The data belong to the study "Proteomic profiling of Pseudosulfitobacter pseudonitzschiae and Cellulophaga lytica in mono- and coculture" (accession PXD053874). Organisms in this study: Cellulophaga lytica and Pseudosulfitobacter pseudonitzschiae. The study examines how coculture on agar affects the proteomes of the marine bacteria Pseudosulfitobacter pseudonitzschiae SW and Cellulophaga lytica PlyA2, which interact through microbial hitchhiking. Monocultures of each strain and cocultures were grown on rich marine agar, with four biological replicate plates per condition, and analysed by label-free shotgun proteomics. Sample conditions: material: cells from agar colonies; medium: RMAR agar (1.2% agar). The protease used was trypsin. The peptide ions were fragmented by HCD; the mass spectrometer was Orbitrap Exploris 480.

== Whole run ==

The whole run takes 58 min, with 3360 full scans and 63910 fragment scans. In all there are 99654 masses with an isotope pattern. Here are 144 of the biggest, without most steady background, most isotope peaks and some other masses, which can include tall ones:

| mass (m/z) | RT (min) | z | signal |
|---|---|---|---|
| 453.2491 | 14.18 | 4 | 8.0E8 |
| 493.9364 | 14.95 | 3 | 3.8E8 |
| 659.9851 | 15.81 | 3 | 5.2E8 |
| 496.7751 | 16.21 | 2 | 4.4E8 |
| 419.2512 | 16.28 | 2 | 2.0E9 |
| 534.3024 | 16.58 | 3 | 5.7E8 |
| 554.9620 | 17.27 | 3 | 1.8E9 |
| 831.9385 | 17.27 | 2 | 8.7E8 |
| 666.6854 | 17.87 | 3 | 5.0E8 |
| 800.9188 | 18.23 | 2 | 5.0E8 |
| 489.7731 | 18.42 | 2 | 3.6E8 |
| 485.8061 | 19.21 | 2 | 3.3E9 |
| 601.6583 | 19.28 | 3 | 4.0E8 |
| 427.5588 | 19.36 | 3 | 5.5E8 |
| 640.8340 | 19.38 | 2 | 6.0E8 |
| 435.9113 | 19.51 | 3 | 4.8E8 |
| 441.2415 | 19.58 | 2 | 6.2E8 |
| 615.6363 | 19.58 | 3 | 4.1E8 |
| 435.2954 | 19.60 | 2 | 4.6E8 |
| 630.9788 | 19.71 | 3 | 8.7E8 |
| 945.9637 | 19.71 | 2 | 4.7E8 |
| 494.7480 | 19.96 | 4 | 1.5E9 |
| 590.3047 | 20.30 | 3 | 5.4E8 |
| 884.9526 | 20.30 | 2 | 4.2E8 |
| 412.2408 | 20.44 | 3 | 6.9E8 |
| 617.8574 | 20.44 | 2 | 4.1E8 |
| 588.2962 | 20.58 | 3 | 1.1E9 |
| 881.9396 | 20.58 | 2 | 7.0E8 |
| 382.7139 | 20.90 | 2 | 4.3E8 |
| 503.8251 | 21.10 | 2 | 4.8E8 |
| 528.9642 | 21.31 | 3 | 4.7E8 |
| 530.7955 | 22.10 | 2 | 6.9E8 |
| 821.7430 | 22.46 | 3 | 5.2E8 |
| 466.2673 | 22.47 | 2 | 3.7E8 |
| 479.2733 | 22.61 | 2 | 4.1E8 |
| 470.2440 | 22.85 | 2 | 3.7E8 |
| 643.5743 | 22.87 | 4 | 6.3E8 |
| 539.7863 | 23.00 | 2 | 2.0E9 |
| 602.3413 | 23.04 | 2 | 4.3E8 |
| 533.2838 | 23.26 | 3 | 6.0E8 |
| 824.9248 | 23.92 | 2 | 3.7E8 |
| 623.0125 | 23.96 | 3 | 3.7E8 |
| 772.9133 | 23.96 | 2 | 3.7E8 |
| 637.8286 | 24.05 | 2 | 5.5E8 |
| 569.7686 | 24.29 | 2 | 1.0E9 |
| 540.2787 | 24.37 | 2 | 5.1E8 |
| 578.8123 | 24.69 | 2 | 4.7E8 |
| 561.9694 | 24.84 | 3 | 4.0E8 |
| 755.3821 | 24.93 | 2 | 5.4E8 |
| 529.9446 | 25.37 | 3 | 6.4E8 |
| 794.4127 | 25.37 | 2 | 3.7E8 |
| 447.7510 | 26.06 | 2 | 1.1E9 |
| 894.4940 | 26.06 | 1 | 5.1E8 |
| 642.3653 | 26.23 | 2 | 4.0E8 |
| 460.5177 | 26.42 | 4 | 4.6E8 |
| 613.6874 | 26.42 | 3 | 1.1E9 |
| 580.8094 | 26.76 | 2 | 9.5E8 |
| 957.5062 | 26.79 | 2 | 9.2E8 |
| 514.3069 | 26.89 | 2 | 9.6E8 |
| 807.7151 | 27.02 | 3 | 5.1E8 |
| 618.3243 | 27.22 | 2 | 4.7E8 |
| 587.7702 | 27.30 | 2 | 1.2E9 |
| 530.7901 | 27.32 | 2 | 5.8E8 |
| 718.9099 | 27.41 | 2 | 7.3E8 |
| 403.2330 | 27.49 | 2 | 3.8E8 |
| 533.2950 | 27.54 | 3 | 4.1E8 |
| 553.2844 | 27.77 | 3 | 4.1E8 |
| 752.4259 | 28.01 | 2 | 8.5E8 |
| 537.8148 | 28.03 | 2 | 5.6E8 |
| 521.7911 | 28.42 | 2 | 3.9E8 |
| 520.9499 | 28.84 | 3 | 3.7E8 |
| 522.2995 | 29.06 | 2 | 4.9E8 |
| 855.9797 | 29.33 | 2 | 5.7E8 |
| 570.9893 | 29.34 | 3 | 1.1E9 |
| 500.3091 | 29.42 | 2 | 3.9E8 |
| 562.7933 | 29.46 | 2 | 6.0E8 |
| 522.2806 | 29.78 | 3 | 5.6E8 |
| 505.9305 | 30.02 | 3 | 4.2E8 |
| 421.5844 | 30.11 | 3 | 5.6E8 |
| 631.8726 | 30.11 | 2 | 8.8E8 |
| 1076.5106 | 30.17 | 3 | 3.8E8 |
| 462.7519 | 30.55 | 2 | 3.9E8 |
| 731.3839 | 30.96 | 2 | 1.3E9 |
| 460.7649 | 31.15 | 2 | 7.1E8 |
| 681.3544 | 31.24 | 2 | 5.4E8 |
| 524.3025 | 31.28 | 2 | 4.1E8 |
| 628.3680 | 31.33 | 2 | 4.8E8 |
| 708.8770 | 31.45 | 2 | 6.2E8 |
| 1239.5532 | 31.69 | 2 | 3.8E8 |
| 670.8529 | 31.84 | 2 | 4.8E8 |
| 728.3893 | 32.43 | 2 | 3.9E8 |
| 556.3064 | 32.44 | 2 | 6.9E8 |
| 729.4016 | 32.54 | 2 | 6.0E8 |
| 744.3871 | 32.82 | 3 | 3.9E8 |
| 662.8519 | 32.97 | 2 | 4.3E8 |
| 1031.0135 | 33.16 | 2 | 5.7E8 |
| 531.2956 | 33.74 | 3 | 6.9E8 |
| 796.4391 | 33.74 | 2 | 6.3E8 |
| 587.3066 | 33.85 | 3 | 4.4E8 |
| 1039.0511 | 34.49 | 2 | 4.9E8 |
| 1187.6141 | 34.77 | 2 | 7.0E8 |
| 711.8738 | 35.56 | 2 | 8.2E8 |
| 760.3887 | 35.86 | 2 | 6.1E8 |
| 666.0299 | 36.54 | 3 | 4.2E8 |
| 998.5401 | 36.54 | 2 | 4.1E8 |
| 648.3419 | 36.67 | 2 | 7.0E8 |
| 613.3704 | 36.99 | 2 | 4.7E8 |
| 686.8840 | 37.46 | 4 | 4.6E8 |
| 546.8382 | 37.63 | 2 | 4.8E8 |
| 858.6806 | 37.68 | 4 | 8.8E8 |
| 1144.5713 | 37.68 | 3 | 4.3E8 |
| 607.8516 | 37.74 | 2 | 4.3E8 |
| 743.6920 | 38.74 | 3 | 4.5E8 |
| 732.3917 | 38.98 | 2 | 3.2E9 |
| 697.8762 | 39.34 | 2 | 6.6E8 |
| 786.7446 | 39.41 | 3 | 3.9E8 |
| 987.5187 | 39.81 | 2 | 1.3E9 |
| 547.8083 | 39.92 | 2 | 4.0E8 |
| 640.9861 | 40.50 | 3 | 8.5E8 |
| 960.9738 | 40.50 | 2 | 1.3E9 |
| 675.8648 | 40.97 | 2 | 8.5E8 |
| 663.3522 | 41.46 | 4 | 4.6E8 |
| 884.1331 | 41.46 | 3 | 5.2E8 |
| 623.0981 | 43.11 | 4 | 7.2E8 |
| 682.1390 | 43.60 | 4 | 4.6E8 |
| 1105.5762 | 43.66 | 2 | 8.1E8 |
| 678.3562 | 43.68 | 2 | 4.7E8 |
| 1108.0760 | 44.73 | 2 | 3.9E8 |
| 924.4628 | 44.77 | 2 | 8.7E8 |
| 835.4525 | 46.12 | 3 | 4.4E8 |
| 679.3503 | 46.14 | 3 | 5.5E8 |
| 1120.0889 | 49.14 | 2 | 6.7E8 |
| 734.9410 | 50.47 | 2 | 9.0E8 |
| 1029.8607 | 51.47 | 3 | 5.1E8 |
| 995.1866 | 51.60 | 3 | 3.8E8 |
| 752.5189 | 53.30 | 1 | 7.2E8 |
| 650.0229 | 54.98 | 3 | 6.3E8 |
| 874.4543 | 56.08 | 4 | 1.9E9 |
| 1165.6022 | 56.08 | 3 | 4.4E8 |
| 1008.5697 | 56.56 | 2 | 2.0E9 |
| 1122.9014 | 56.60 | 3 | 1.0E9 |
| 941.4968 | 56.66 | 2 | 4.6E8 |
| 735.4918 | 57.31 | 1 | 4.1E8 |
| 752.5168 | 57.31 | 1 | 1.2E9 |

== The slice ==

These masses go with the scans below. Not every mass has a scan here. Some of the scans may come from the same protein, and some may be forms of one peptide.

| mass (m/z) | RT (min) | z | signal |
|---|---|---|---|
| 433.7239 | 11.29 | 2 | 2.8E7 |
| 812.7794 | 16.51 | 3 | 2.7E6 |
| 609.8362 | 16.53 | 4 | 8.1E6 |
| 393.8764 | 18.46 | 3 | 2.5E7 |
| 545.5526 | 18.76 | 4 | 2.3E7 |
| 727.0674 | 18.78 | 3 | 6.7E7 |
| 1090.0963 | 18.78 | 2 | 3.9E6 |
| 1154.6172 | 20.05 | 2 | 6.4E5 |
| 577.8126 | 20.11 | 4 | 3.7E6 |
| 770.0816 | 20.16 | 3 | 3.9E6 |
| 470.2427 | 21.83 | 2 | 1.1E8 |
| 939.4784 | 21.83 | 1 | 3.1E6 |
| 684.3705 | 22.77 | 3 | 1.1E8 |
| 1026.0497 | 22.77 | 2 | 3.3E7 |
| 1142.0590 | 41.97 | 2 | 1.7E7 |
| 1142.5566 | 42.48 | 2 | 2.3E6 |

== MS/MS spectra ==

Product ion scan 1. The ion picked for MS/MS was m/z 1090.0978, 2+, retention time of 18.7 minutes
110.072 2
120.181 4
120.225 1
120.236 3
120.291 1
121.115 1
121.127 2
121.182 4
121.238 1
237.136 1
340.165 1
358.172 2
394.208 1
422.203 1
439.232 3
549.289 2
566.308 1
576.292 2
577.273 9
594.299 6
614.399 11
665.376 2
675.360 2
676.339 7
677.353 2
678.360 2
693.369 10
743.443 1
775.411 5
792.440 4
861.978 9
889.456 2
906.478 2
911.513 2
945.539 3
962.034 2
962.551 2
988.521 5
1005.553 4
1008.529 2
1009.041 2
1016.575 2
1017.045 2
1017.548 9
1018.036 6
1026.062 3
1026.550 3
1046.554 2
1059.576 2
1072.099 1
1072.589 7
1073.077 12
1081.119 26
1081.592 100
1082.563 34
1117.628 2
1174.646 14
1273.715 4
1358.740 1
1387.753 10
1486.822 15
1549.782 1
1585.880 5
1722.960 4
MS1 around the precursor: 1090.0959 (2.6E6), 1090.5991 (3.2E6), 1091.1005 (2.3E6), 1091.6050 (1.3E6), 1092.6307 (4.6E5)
Matched peaks: 614.399 y5; 743.443 y6 +E; 945.539 y8 +TT; 1016.575 y9 +A; 1117.628 y10 +T; 1174.646 y11 +G; 1273.715 y12 +V; 1387.753 y13 +N; 1486.822 y14 +V; 1585.880 y15 +V; 1722.960 y16 +H; 861.978 y16++; 911.513 y17++ +V; 962.034 y18++ +T; 1026.062 y20++ +GA; 358.172 b4; 594.299 b6 +VH; 693.369 b7 +V; 792.440 b8 +V; 906.478 b9 +N; 1005.553 b10 +V; 1017.045 b20++; 1017.548 y20-NH3++; 340.165 b4-H2O; 439.232 b5-H2O; 576.292 b6-H2O; 577.273 b6-NH3; 675.360 b7-H2O; 676.339 b7-NH3; 775.411 b8-NH3; 889.456 b9-NH3; 988.521 b10-NH3; 1008.529 b20-NH3++; 566.308 a6; 665.376 a7; 1081.592 parent-NH3++; 237.136 VH internal; 110.072 Imm-H
ID: QGATVHVVNVGTATTEPTIRK
ID confidence: secure, 99%

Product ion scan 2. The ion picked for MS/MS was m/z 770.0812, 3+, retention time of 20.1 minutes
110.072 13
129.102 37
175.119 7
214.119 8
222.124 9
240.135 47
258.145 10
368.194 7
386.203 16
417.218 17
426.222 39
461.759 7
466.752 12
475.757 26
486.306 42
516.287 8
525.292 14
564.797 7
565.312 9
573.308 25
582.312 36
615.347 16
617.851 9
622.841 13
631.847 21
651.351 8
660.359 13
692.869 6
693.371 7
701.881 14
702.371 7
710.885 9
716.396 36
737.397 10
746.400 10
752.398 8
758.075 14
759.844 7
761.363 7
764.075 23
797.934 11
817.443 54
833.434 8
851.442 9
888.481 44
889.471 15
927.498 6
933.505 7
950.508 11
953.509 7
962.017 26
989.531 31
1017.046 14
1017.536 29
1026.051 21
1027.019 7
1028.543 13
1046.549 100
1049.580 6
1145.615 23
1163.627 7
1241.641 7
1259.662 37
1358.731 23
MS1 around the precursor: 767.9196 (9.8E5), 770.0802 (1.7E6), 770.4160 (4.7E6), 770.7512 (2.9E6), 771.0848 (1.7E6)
Matched peaks: 175.119 y1 +R; 486.306 y4 +PTI; 615.347 y5 +E; 716.396 y6 +T; 817.443 y7 +T; 888.481 y8 +A; 989.531 y9 +T; 1046.549 y10 +G; 1145.615 y11 +V; 573.308 y11++; 1259.662 y12 +N; 1358.731 y13 +V; 797.934 y15++ +HV; 933.505 y18++ +ATV; 962.017 y19++ +G; 1026.051 y20++ +Q; 258.145 b2 +EK; 386.203 b3 +Q; 851.442 b8; 426.222 b8++; 950.508 b9 +V; 475.757 b9++; 1049.580 b10 +V; 525.292 b10++; 1163.627 b11 +N; 582.312 b11++; 631.847 b12++ +V; 660.359 b13++ +G; 710.885 b14++ +T; 746.400 b15++ +A; 1028.543 y10-H2O; 564.797 y11-NH3++; 1241.641 y12-H2O; 889.471 y17-NH3++; 953.509 y19-NH3++; 1017.046 y20-H2O++; 1017.536 y20-NH3++; 240.135 b2-H2O; 368.194 b3-H2O; 833.434 b8-H2O; 417.218 b8-H2O++; 466.752 b9-H2O++; 516.287 b10-H2O++; 622.841 b12-H2O++; 651.351 b13-H2O++; 701.881 b14-H2O++; 702.371 b14-NH3++; 737.397 b15-H2O++; 764.075 parent-H2O+++; 214.119 VN internal; 110.072 Imm-H
ID: EKQGATVHVVNVGTATTEPTIR
ID confidence: secure, 99%

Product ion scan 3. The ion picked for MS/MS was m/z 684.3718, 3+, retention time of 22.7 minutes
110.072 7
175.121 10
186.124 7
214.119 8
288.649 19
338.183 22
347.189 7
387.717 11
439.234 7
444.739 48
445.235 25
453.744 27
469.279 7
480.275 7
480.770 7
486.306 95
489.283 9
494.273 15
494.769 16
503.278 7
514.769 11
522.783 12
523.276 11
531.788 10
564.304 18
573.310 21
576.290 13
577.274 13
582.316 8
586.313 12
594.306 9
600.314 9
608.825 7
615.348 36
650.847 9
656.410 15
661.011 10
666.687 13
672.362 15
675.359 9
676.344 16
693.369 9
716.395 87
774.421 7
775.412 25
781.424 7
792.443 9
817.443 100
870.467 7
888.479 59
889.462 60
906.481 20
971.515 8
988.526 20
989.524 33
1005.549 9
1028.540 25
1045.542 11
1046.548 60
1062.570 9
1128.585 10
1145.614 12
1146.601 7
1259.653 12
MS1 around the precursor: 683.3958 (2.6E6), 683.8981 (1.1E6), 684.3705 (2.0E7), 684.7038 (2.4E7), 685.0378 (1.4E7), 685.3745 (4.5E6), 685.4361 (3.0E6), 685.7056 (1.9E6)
Relative to scan 1, this peptide measures about 128.09 Da lighter. Shared peaks include scan 1's b6, b7, b8, b9 and b10. Shifted by that mass: that scan's y5 to 486.306 (y4 here), y6 to 615.348 (y5 here), y8 to 817.443 (y7 here), y9 to 888.479 (y8 here), y10 to 989.524 (y9 here).
Matched peaks: 175.121 y1 +R; 486.306 y4 +PTI; 615.348 y5 +E; 716.395 y6 +T; 817.443 y7 +T; 888.479 y8 +A; 444.739 y8++; 989.524 y9 +T; 1046.548 y10 +G; 1145.614 y11 +V; 573.310 y11++; 1259.653 y12 +N; 594.306 b6; 693.369 b7 +V; 347.189 b7++; 792.443 b8 +V; 906.481 b9 +N; 453.744 b9++; 1005.549 b10 +V; 503.278 b10++; 1062.570 b11 +G; 531.788 b11++; 582.316 b12++ +T; 186.124 y3-H2O++; 469.279 y4-NH3; 870.467 y8-H2O; 971.515 y9-H2O; 1028.540 y10-H2O; 514.769 y10-H2O++; 1128.585 y11-NH3; 564.304 y11-H2O++; 439.234 b5-H2O; 576.290 b6-H2O; 577.274 b6-NH3; 288.649 b6-H2O++; 675.359 b7-H2O; 676.344 b7-NH3; 338.183 b7-H2O++; 774.421 b8-H2O; 775.412 b8-NH3; 387.717 b8-H2O++; 889.462 b9-NH3; 445.235 b9-NH3++; 988.526 b10-NH3; 494.273 b10-H2O++; 494.769 b10-NH3++; 1045.542 b11-NH3; 522.783 b11-H2O++; 523.276 b11-NH3++; 1146.601 b12-NH3; 608.825 b13-H2O++; 214.119 VN internal; 110.072 Imm-H
ID: QGATVHVVNVGTATTEPTIR
ID confidence: secure, 99%

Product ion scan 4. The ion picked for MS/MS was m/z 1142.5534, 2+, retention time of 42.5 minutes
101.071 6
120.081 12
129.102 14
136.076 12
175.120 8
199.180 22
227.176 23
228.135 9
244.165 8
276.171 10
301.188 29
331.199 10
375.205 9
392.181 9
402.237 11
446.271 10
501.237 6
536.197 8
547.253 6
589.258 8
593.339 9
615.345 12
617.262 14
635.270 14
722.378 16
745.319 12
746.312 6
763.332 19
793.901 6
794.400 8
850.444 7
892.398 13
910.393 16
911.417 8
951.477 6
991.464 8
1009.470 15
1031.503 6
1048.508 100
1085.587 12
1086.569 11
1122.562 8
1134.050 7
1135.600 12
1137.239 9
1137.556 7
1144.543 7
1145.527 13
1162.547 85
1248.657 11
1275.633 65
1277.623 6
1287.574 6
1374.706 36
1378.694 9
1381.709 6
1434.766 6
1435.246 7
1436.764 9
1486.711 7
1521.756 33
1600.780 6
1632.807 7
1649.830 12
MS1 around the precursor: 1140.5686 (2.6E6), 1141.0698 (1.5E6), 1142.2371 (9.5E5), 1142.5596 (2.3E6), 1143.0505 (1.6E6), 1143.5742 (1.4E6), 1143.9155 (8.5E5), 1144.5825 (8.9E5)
Matched peaks: 175.120 y1 +R; 276.171 y2 +T; 446.271 y4 +GL; 593.339 y5 +F; 722.378 y6 +E; 1048.508 y9 +PND; 1162.547 y10 +N; 1275.633 y11 +I; 1374.706 y12 +V; 1521.756 y13 +F; 1649.830 y14 +Q; 536.197 b5; 635.270 b6 +V; 763.332 b7 +Q; 910.393 b8 +F; 1009.470 b9 +V; 1122.562 b10 +I; 1144.543 y10-H2O; 1145.527 y10-NH3; 1632.807 y14-NH3; 617.262 b6-H2O; 745.319 b7-H2O; 746.312 b7-NH3; 892.398 b8-H2O; 991.464 b9-H2O; 1134.050 parent-NH3++; 228.135 VQ internal; 375.205 VQF internal; 101.071 Imm-Q; 120.081 Imm-F
ID: FDTN[Deamidated]GVQFVINPNDEFGLTR
ID confidence: probable, 95%

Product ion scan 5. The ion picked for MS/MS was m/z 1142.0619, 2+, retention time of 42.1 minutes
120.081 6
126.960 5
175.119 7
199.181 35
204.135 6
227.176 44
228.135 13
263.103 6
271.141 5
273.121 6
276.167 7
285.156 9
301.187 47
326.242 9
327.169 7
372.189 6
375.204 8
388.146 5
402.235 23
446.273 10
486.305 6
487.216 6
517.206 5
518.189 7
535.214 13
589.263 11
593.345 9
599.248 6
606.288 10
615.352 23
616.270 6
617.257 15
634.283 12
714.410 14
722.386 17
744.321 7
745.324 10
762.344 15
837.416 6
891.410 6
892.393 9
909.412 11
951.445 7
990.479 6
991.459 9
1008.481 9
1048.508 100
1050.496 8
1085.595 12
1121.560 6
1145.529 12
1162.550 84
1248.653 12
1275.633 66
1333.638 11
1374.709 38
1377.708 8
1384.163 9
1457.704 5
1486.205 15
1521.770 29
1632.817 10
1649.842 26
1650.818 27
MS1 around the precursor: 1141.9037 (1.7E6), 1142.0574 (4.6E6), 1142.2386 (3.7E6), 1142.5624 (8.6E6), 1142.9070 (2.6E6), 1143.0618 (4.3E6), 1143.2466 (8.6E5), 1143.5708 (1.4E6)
Compared with scan 4, the neutral mass is about 0.98 Da lighter. The peaks in common include scan 4's y5, y6, y9, y10, y11, y12, y13 and y14. Shifted by that mass: that scan's b5 to 535.214, b6 to 634.283, b7 to 762.344, b8 to 909.412, b9 to 1008.481.
Matched peaks: 175.119 y1 +R; 276.167 y2 +T; 446.273 y4 +GL; 593.345 y5 +F; 722.386 y6 +E; 837.416 y7 +D; 951.445 y8 +N; 1048.508 y9 +P; 1162.550 y10 +N; 1275.633 y11 +I; 1374.709 y12 +V; 1521.770 y13 +F; 1649.842 y14 +Q; 263.103 b2 +FD; 535.214 b5 +TNG; 634.283 b6 +V; 762.344 b7 +Q; 909.412 b8 +F; 1008.481 b9 +V; 1121.560 b10 +I; 1145.529 y10-NH3; 1632.817 y14-NH3; 517.206 b5-H2O; 518.189 b5-NH3; 616.270 b6-H2O; 617.257 b6-NH3; 745.324 b7-NH3; 891.410 b8-H2O; 892.393 b8-NH3; 990.479 b9-H2O; 991.459 b9-NH3; 606.288 a6; 228.135 VQ internal; 271.141 NGV internal; 273.121 TNG internal; 285.156 GVQ internal; 372.189 TNGV internal; 375.204 VQF internal; 388.146 DTNG internal; 120.081 Imm-F
ID: FDTNGVQFVINPNDEFGLTR
ID confidence: secure, 99%
Probably mixed in: IIVQGFTGSEGTFHAEQMIEYGTNVVGGVTPGK/3 at m/z 1141.90, with 204.135 y2; 227.176 b2; 301.187 y3; 326.242 b3; 402.235 y4; 615.352 y7; 714.410 y8; 1085.595 y12; 1248.653 y13; 1377.708 y14

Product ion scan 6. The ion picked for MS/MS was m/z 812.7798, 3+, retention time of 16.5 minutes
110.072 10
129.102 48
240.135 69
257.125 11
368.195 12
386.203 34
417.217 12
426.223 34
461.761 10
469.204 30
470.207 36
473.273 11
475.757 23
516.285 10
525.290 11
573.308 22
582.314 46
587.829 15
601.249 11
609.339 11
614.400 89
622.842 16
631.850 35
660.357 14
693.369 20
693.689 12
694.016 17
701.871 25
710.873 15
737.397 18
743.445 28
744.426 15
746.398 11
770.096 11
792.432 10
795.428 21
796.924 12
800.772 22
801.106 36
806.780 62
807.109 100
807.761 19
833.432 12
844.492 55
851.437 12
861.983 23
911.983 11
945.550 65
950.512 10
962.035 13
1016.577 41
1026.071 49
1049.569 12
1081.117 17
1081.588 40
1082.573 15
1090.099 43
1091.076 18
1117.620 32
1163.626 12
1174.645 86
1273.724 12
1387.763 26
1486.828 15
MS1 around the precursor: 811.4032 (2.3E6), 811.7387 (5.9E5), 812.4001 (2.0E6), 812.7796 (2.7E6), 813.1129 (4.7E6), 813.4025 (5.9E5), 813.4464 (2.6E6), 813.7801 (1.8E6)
Compared with scan 2, this peptide measures about 128.10 Da heavier. The peaks in common include scan 2's b10, b10++, b11, b11++, b12++, b13++, b14++ and b15++. Shifted by that mass: that scan's y4 to 614.400 (y5 here), y5 to 743.445 (y6 here), y6 to 844.492 (y7 here), y7 to 945.550 (y8 here), y8 to 1016.577 (y9 here).
Matched peaks: 614.400 y5; 743.445 y6 +E; 844.492 y7 +T; 945.550 y8 +T; 473.273 y8++; 1016.577 y9 +A; 1117.620 y10 +T; 1174.645 y11 +G; 587.829 y11++; 1273.724 y12 +V; 1387.763 y13 +N; 1486.828 y14 +V; 861.983 y16++ +HV; 962.035 y18++ +TV; 1026.071 y20++ +GA; 1090.099 y21++ +Q; 386.203 b3 +EKQ; 851.437 b8; 426.223 b8++; 950.512 b9 +V; 475.757 b9++; 1049.569 b10 +V; 525.290 b10++; 1163.626 b11 +N; 582.314 b11++; 631.850 b12++ +V; 660.357 b13++ +G; 710.873 b14++ +T; 746.398 b15++ +A; 796.924 b16++ +T; 911.983 b18++ +TE; 129.102 y1-H2O; 1081.588 y21-NH3++; 240.135 b2-H2O; 368.195 b3-H2O; 833.432 b8-H2O; 417.217 b8-H2O++; 516.285 b10-H2O++; 573.308 b11-H2O++; 622.842 b12-H2O++; 701.871 b14-H2O++; 737.397 b15-H2O++; 806.780 parent-H2O+++; 807.109 parent-NH3+++; 257.125 QGA internal; 110.072 Imm-H
ID: EKQGATVHVVNVGTATTEPTIRK
ID confidence: secure, 99%

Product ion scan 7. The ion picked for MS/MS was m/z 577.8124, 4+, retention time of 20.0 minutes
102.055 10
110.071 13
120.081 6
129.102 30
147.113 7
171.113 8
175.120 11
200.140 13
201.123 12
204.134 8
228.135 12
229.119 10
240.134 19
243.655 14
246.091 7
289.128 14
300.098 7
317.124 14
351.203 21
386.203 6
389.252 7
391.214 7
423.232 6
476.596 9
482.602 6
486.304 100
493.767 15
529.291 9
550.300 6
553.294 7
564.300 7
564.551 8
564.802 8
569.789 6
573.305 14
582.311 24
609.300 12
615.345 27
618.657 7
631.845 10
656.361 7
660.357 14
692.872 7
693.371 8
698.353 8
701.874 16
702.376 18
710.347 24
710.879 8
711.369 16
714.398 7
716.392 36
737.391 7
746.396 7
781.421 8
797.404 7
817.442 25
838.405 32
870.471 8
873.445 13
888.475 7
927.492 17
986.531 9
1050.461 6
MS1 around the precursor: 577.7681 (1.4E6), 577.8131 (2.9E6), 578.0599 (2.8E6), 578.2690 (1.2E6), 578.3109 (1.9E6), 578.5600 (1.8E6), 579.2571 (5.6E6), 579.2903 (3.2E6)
The same neutral mass as scan 2, in a different charge state and at about the same time. Shared peaks include that scan's b15++, y1, y4, y5, y6, y7, y8 and y11++.
Matched peaks: 175.120 y1 +R; 389.252 y3 +TI; 486.304 y4 +P; 243.655 y4++; 615.345 y5 +E; 716.392 y6 +T; 817.442 y7 +T; 888.475 y8 +A; 573.305 y11++ +VGT; 386.203 b3 +EKQ; 582.311 b11++; 631.845 b12++ +V; 660.357 b13++ +G; 710.879 b14++ +T; 746.396 b15++ +A; 870.471 y8-H2O; 564.300 y11-H2O++; 564.802 y11-NH3++; 240.134 b2-H2O; 701.874 b14-H2O++; 737.391 b15-H2O++; 102.055 a1; 201.123 TV internal; 110.071 Imm-H; 702.376 b14-H2O++ isotope
ID: EKQGATVHVVNVGTATTEPTIR
ID confidence: secure, 99%

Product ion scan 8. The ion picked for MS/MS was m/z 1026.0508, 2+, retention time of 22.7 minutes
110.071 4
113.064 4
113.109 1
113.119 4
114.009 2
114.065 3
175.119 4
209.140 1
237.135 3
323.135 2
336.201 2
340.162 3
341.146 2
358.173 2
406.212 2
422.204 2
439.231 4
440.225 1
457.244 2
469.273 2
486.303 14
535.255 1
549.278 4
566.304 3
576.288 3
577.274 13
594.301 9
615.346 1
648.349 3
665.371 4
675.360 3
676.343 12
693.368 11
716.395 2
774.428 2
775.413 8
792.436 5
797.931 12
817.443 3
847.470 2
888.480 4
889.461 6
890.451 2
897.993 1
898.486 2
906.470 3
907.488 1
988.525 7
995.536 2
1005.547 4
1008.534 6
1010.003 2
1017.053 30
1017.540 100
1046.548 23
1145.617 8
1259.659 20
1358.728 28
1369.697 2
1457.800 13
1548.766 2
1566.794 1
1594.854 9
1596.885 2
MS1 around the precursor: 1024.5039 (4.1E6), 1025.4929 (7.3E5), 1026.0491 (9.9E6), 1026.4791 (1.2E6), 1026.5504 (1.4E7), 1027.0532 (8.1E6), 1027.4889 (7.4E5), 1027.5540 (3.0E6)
Same neutral mass as scan 3, at another charge and at about the same time. Shared peaks include that scan's y4, y5, y6, y7, y8, y10, y11 and y12.
Matched peaks: 175.119 y1 +R; 486.303 y4 +PTI; 615.346 y5 +E; 716.395 y6 +T; 817.443 y7 +T; 888.480 y8 +A; 1046.548 y10 +GT; 1145.617 y11 +V; 1259.659 y12 +N; 1358.728 y13 +V; 1457.800 y14 +V; 1594.854 y15 +H; 797.931 y15++; 847.470 y16++ +V; 897.993 y17++ +T; 358.173 b4; 457.244 b5 +V; 594.301 b6 +H; 693.368 b7 +V; 792.436 b8 +V; 1005.547 b10 +NV; 469.273 y4-NH3; 340.162 b4-H2O; 341.146 b4-NH3; 439.231 b5-H2O; 576.288 b6-H2O; 577.274 b6-NH3; 675.360 b7-H2O; 676.343 b7-NH3; 774.428 b8-H2O; 775.413 b8-NH3; 889.461 b9-NH3; 988.525 b10-NH3; 1548.766 b16-NH3; 566.304 a6; 665.371 a7; 1017.540 parent-NH3++; 209.140 VH-CO internal; 237.135 VH internal; 336.201 VHV internal; 110.071 Imm-H
ID: QGATVHVVNVGTATTEPTIR
ID confidence: secure, 99%

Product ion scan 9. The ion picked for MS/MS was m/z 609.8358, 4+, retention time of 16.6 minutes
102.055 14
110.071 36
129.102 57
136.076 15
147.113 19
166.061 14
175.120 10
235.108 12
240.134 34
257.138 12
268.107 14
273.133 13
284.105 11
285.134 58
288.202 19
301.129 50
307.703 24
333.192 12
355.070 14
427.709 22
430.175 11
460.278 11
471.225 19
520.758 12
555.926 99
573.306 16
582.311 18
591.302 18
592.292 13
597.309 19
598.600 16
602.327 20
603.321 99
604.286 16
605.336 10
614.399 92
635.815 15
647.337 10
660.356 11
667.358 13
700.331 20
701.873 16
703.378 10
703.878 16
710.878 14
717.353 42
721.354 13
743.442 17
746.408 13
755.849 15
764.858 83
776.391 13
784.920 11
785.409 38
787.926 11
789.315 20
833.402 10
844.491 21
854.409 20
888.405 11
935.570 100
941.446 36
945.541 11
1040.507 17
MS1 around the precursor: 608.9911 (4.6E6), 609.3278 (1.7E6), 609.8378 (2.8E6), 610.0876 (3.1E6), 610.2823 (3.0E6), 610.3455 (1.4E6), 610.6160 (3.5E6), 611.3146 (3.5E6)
The same neutral mass as scan 6, in a different charge state and at about the same time. Shared peaks include that scan's b11++, b13++, b14++, b15++, y5, y6, y7 and y8.
Matched peaks: 147.113 y1 +K; 614.399 y5; 307.703 y5++; 743.442 y6 +E; 844.491 y7 +T; 945.541 y8 +T; 582.311 b11++; 660.356 b13++ +VG; 710.878 b14++ +T; 746.408 b15++ +A; 129.102 y1-H2O; 240.134 b2-H2O; 597.309 b6-H2O; 573.306 b11-H2O++; 701.873 b14-H2O++; 787.926 b16-H2O++; 102.055 a1; 605.336 parent-H2O++++; 110.071 Imm-H
ID: EKQGATVHVVNVGTATTEPTIRK
ID confidence: probable, 90%
Probably mixed in: YHEEMVVSHDANEIR/3 at m/z 610.28, with 175.120 y1; 288.202 y2; 301.129 b2; 430.175 b3; 602.327 y5; 717.353 y6; 854.409 y7; 941.446 y8; 1040.507 y9

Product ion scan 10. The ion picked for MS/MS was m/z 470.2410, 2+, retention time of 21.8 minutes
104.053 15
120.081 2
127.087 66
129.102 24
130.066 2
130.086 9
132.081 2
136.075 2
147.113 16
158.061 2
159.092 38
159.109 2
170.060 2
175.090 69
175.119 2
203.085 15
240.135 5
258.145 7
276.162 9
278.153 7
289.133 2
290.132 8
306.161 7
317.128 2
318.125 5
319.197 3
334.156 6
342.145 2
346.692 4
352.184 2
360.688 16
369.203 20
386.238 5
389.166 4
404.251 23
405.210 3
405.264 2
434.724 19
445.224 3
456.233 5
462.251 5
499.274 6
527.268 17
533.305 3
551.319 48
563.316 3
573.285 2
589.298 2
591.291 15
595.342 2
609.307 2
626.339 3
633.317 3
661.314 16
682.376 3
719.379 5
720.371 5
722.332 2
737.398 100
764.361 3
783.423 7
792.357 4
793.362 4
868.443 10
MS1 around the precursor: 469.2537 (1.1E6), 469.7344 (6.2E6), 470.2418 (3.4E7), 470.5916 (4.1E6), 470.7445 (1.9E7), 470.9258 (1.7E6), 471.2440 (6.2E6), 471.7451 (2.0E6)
Matched peaks: 147.113 y1 +K; 404.251 y3 +KE; 551.319 y4 +F; 276.162 y4++; 737.398 y5 +W; 369.203 y5++; 868.443 y6 +M; 434.724 y6++; 203.085 b2 +AM; 389.166 b3 +W; 129.102 y1-H2O; 130.086 y1-NH3; 258.145 y2-H2O; 386.238 y3-H2O; 533.305 y4-H2O; 720.371 y5-NH3; 360.688 y5-NH3++; 175.090 a2; 290.132 MW-CO internal; 306.161 WF-CO internal; 318.125 MW internal; 334.156 WF internal; 405.210 FKE internal; 462.251 WFK internal; 591.291 WFKE internal; 104.053 Imm-M; 120.081 Imm-F; 159.092 Imm-W
ID: AMWFKEK
ID confidence: secure, 99%
Probably mixed in: NRANAVTSYLTAK/3 at m/z 470.26, with 319.197 y3; 456.233 b4; 527.268 b5; 595.342 y5; 626.339 b6; 682.376 y6; 783.423 y7

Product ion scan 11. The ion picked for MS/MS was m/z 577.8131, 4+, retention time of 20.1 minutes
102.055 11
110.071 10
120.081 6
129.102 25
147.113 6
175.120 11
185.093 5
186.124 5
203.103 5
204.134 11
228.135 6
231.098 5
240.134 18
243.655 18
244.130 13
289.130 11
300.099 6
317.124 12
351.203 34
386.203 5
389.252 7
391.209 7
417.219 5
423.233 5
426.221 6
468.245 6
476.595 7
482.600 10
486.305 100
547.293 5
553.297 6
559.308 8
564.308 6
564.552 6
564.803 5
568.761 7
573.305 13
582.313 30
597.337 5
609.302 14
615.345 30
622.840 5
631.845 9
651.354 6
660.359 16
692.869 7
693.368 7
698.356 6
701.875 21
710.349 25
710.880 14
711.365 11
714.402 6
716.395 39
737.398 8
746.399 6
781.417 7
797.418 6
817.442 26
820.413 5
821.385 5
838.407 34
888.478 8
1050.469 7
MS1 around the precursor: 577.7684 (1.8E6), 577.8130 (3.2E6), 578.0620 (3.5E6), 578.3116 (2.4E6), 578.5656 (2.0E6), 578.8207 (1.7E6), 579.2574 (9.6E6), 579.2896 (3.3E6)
The same neutral mass as scan 2, at another charge and at about the same time. Recurring here: that scan's b15++, y1, y4, y5, y6, y7, y8 and y11++.
Matched peaks: 175.120 y1 +R; 389.252 y3 +TI; 486.305 y4 +P; 243.655 y4++; 615.345 y5 +E; 716.395 y6 +T; 817.442 y7 +T; 888.478 y8 +A; 573.305 y11++ +VGT; 386.203 b3 +EKQ; 426.221 b8++; 582.313 b11++ +VVN; 631.845 b12++ +V; 660.359 b13++ +G; 710.880 b14++ +T; 746.399 b15++ +A; 186.124 y3-H2O++; 597.337 y5-H2O; 564.308 y11-H2O++; 564.803 y11-NH3++; 240.134 b2-H2O; 185.093 b3-NH3++; 417.219 b8-H2O++; 622.840 b12-H2O++; 651.354 b13-H2O++; 701.875 b14-H2O++; 737.398 b15-H2O++; 102.055 a1; 203.103 TT internal; 231.098 TE internal; 110.071 Imm-H
ID: EKQGATVHVVNVGTATTEPTIR
ID confidence: secure, 99%

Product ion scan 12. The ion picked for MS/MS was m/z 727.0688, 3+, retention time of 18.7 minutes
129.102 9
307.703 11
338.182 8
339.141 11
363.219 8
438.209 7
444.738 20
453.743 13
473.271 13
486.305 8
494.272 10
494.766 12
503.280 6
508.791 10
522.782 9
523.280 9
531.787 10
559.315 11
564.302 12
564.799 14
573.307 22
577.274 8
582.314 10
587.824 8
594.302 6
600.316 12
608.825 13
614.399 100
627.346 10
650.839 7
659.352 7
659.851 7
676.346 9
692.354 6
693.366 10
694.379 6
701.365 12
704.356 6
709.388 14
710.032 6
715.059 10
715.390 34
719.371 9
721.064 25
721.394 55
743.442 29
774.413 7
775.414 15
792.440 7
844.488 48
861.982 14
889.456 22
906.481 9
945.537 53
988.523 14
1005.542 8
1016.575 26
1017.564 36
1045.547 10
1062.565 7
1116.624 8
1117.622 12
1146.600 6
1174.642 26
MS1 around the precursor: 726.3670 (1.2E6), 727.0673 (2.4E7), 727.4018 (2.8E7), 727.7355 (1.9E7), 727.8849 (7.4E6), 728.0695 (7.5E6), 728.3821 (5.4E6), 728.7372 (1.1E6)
Same neutral mass as scan 1, at another charge and at about the same time. Recurring here: that scan's b10, y5, y6, y8, y9, y10, y11 and y16++.
Matched peaks: 614.399 y5; 307.703 y5++; 743.442 y6 +E; 844.488 y7 +T; 945.537 y8 +T; 473.271 y8++; 1016.575 y9 +A; 508.791 y9++; 1117.622 y10 +T; 559.315 y10++; 1174.642 y11 +G; 587.824 y11++; 694.379 y13++ +NV; 861.982 y16++ +HVV; 594.302 b6; 693.366 b7 +V; 792.440 b8 +V; 906.481 b9 +N; 453.743 b9++; 1005.542 b10 +V; 503.280 b10++; 1062.565 b11 +G; 531.787 b11++; 582.314 b12++ +T; 129.102 y1-H2O; 363.219 y6-H2O++; 1017.564 y20-NH3++; 577.274 b6-NH3; 676.346 b7-NH3; 338.182 b7-H2O++; 775.414 b8-NH3; 889.456 b9-NH3; 444.738 b9-H2O++; 988.523 b10-NH3; 494.272 b10-H2O++; 494.766 b10-NH3++; 1045.547 b11-NH3; 522.782 b11-H2O++; 523.280 b11-NH3++; 1146.600 b12-NH3; 573.307 b12-H2O++; 608.825 b13-H2O++; 659.352 b14-H2O++; 721.064 parent-H2O+++; 721.394 parent-NH3+++; 659.851 b14-H2O++ isotope
ID: QGATVHVVNVGTATTEPTIRK
ID confidence: secure, 99%
Probably mixed in: SNHVTLVLESNNK/2 at m/z 727.88, with 339.141 b3; 438.209 b4; 704.356 y6; 1116.624 y10

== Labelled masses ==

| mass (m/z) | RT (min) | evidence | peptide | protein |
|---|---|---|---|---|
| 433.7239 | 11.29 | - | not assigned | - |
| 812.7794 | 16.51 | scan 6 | EKQGATVHVVNVGTATTEPTIRK | Electron transfer flavoprotein subunit beta (F0RD76) |
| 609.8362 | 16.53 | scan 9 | EKQGATVHVVNVGTATTEPTIRK | Electron transfer flavoprotein subunit beta (F0RD76) |
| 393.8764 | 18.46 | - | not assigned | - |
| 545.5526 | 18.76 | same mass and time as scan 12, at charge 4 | QGATVHVVNVGTATTEPTIRK | Electron transfer flavoprotein subunit beta (F0RD76) |
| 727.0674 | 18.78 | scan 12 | QGATVHVVNVGTATTEPTIRK | Electron transfer flavoprotein subunit beta (F0RD76) |
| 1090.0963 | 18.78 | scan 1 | QGATVHVVNVGTATTEPTIRK | Electron transfer flavoprotein subunit beta (F0RD76) |
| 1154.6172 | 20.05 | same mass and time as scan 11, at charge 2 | EKQGATVHVVNVGTATTEPTIR | Electron transfer flavoprotein subunit beta (F0RD76) |
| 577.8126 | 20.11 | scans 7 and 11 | EKQGATVHVVNVGTATTEPTIR | Electron transfer flavoprotein subunit beta (F0RD76) |
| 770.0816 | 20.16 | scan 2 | EKQGATVHVVNVGTATTEPTIR | Electron transfer flavoprotein subunit beta (F0RD76) |
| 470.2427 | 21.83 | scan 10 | AMWFKEK | Electron transfer flavoprotein subunit beta (F0RD76) |
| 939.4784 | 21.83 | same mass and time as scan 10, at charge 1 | AMWFKEK | Electron transfer flavoprotein subunit beta (F0RD76) |
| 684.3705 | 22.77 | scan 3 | QGATVHVVNVGTATTEPTIR | Electron transfer flavoprotein subunit beta (F0RD76) |
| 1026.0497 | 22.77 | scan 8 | QGATVHVVNVGTATTEPTIR | Electron transfer flavoprotein subunit beta (F0RD76) |
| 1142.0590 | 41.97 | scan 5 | FDTNGVQFVINPNDEFGLTR | Electron transfer flavoprotein subunit beta (F0RD76) |
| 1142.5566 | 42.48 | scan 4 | FDTN[Deamidated]GVQFVINPNDEFGLTR | Electron transfer flavoprotein subunit beta (F0RD76) |

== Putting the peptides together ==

- Scans 1, 2, 3, 4, 5, 6, 7, 8, 9, 10, 11 and 12: 6 peptides of Electron transfer flavoprotein subunit beta (Celly_1955, F0RD76). These scans cover residues 26-73 of its 248 residues.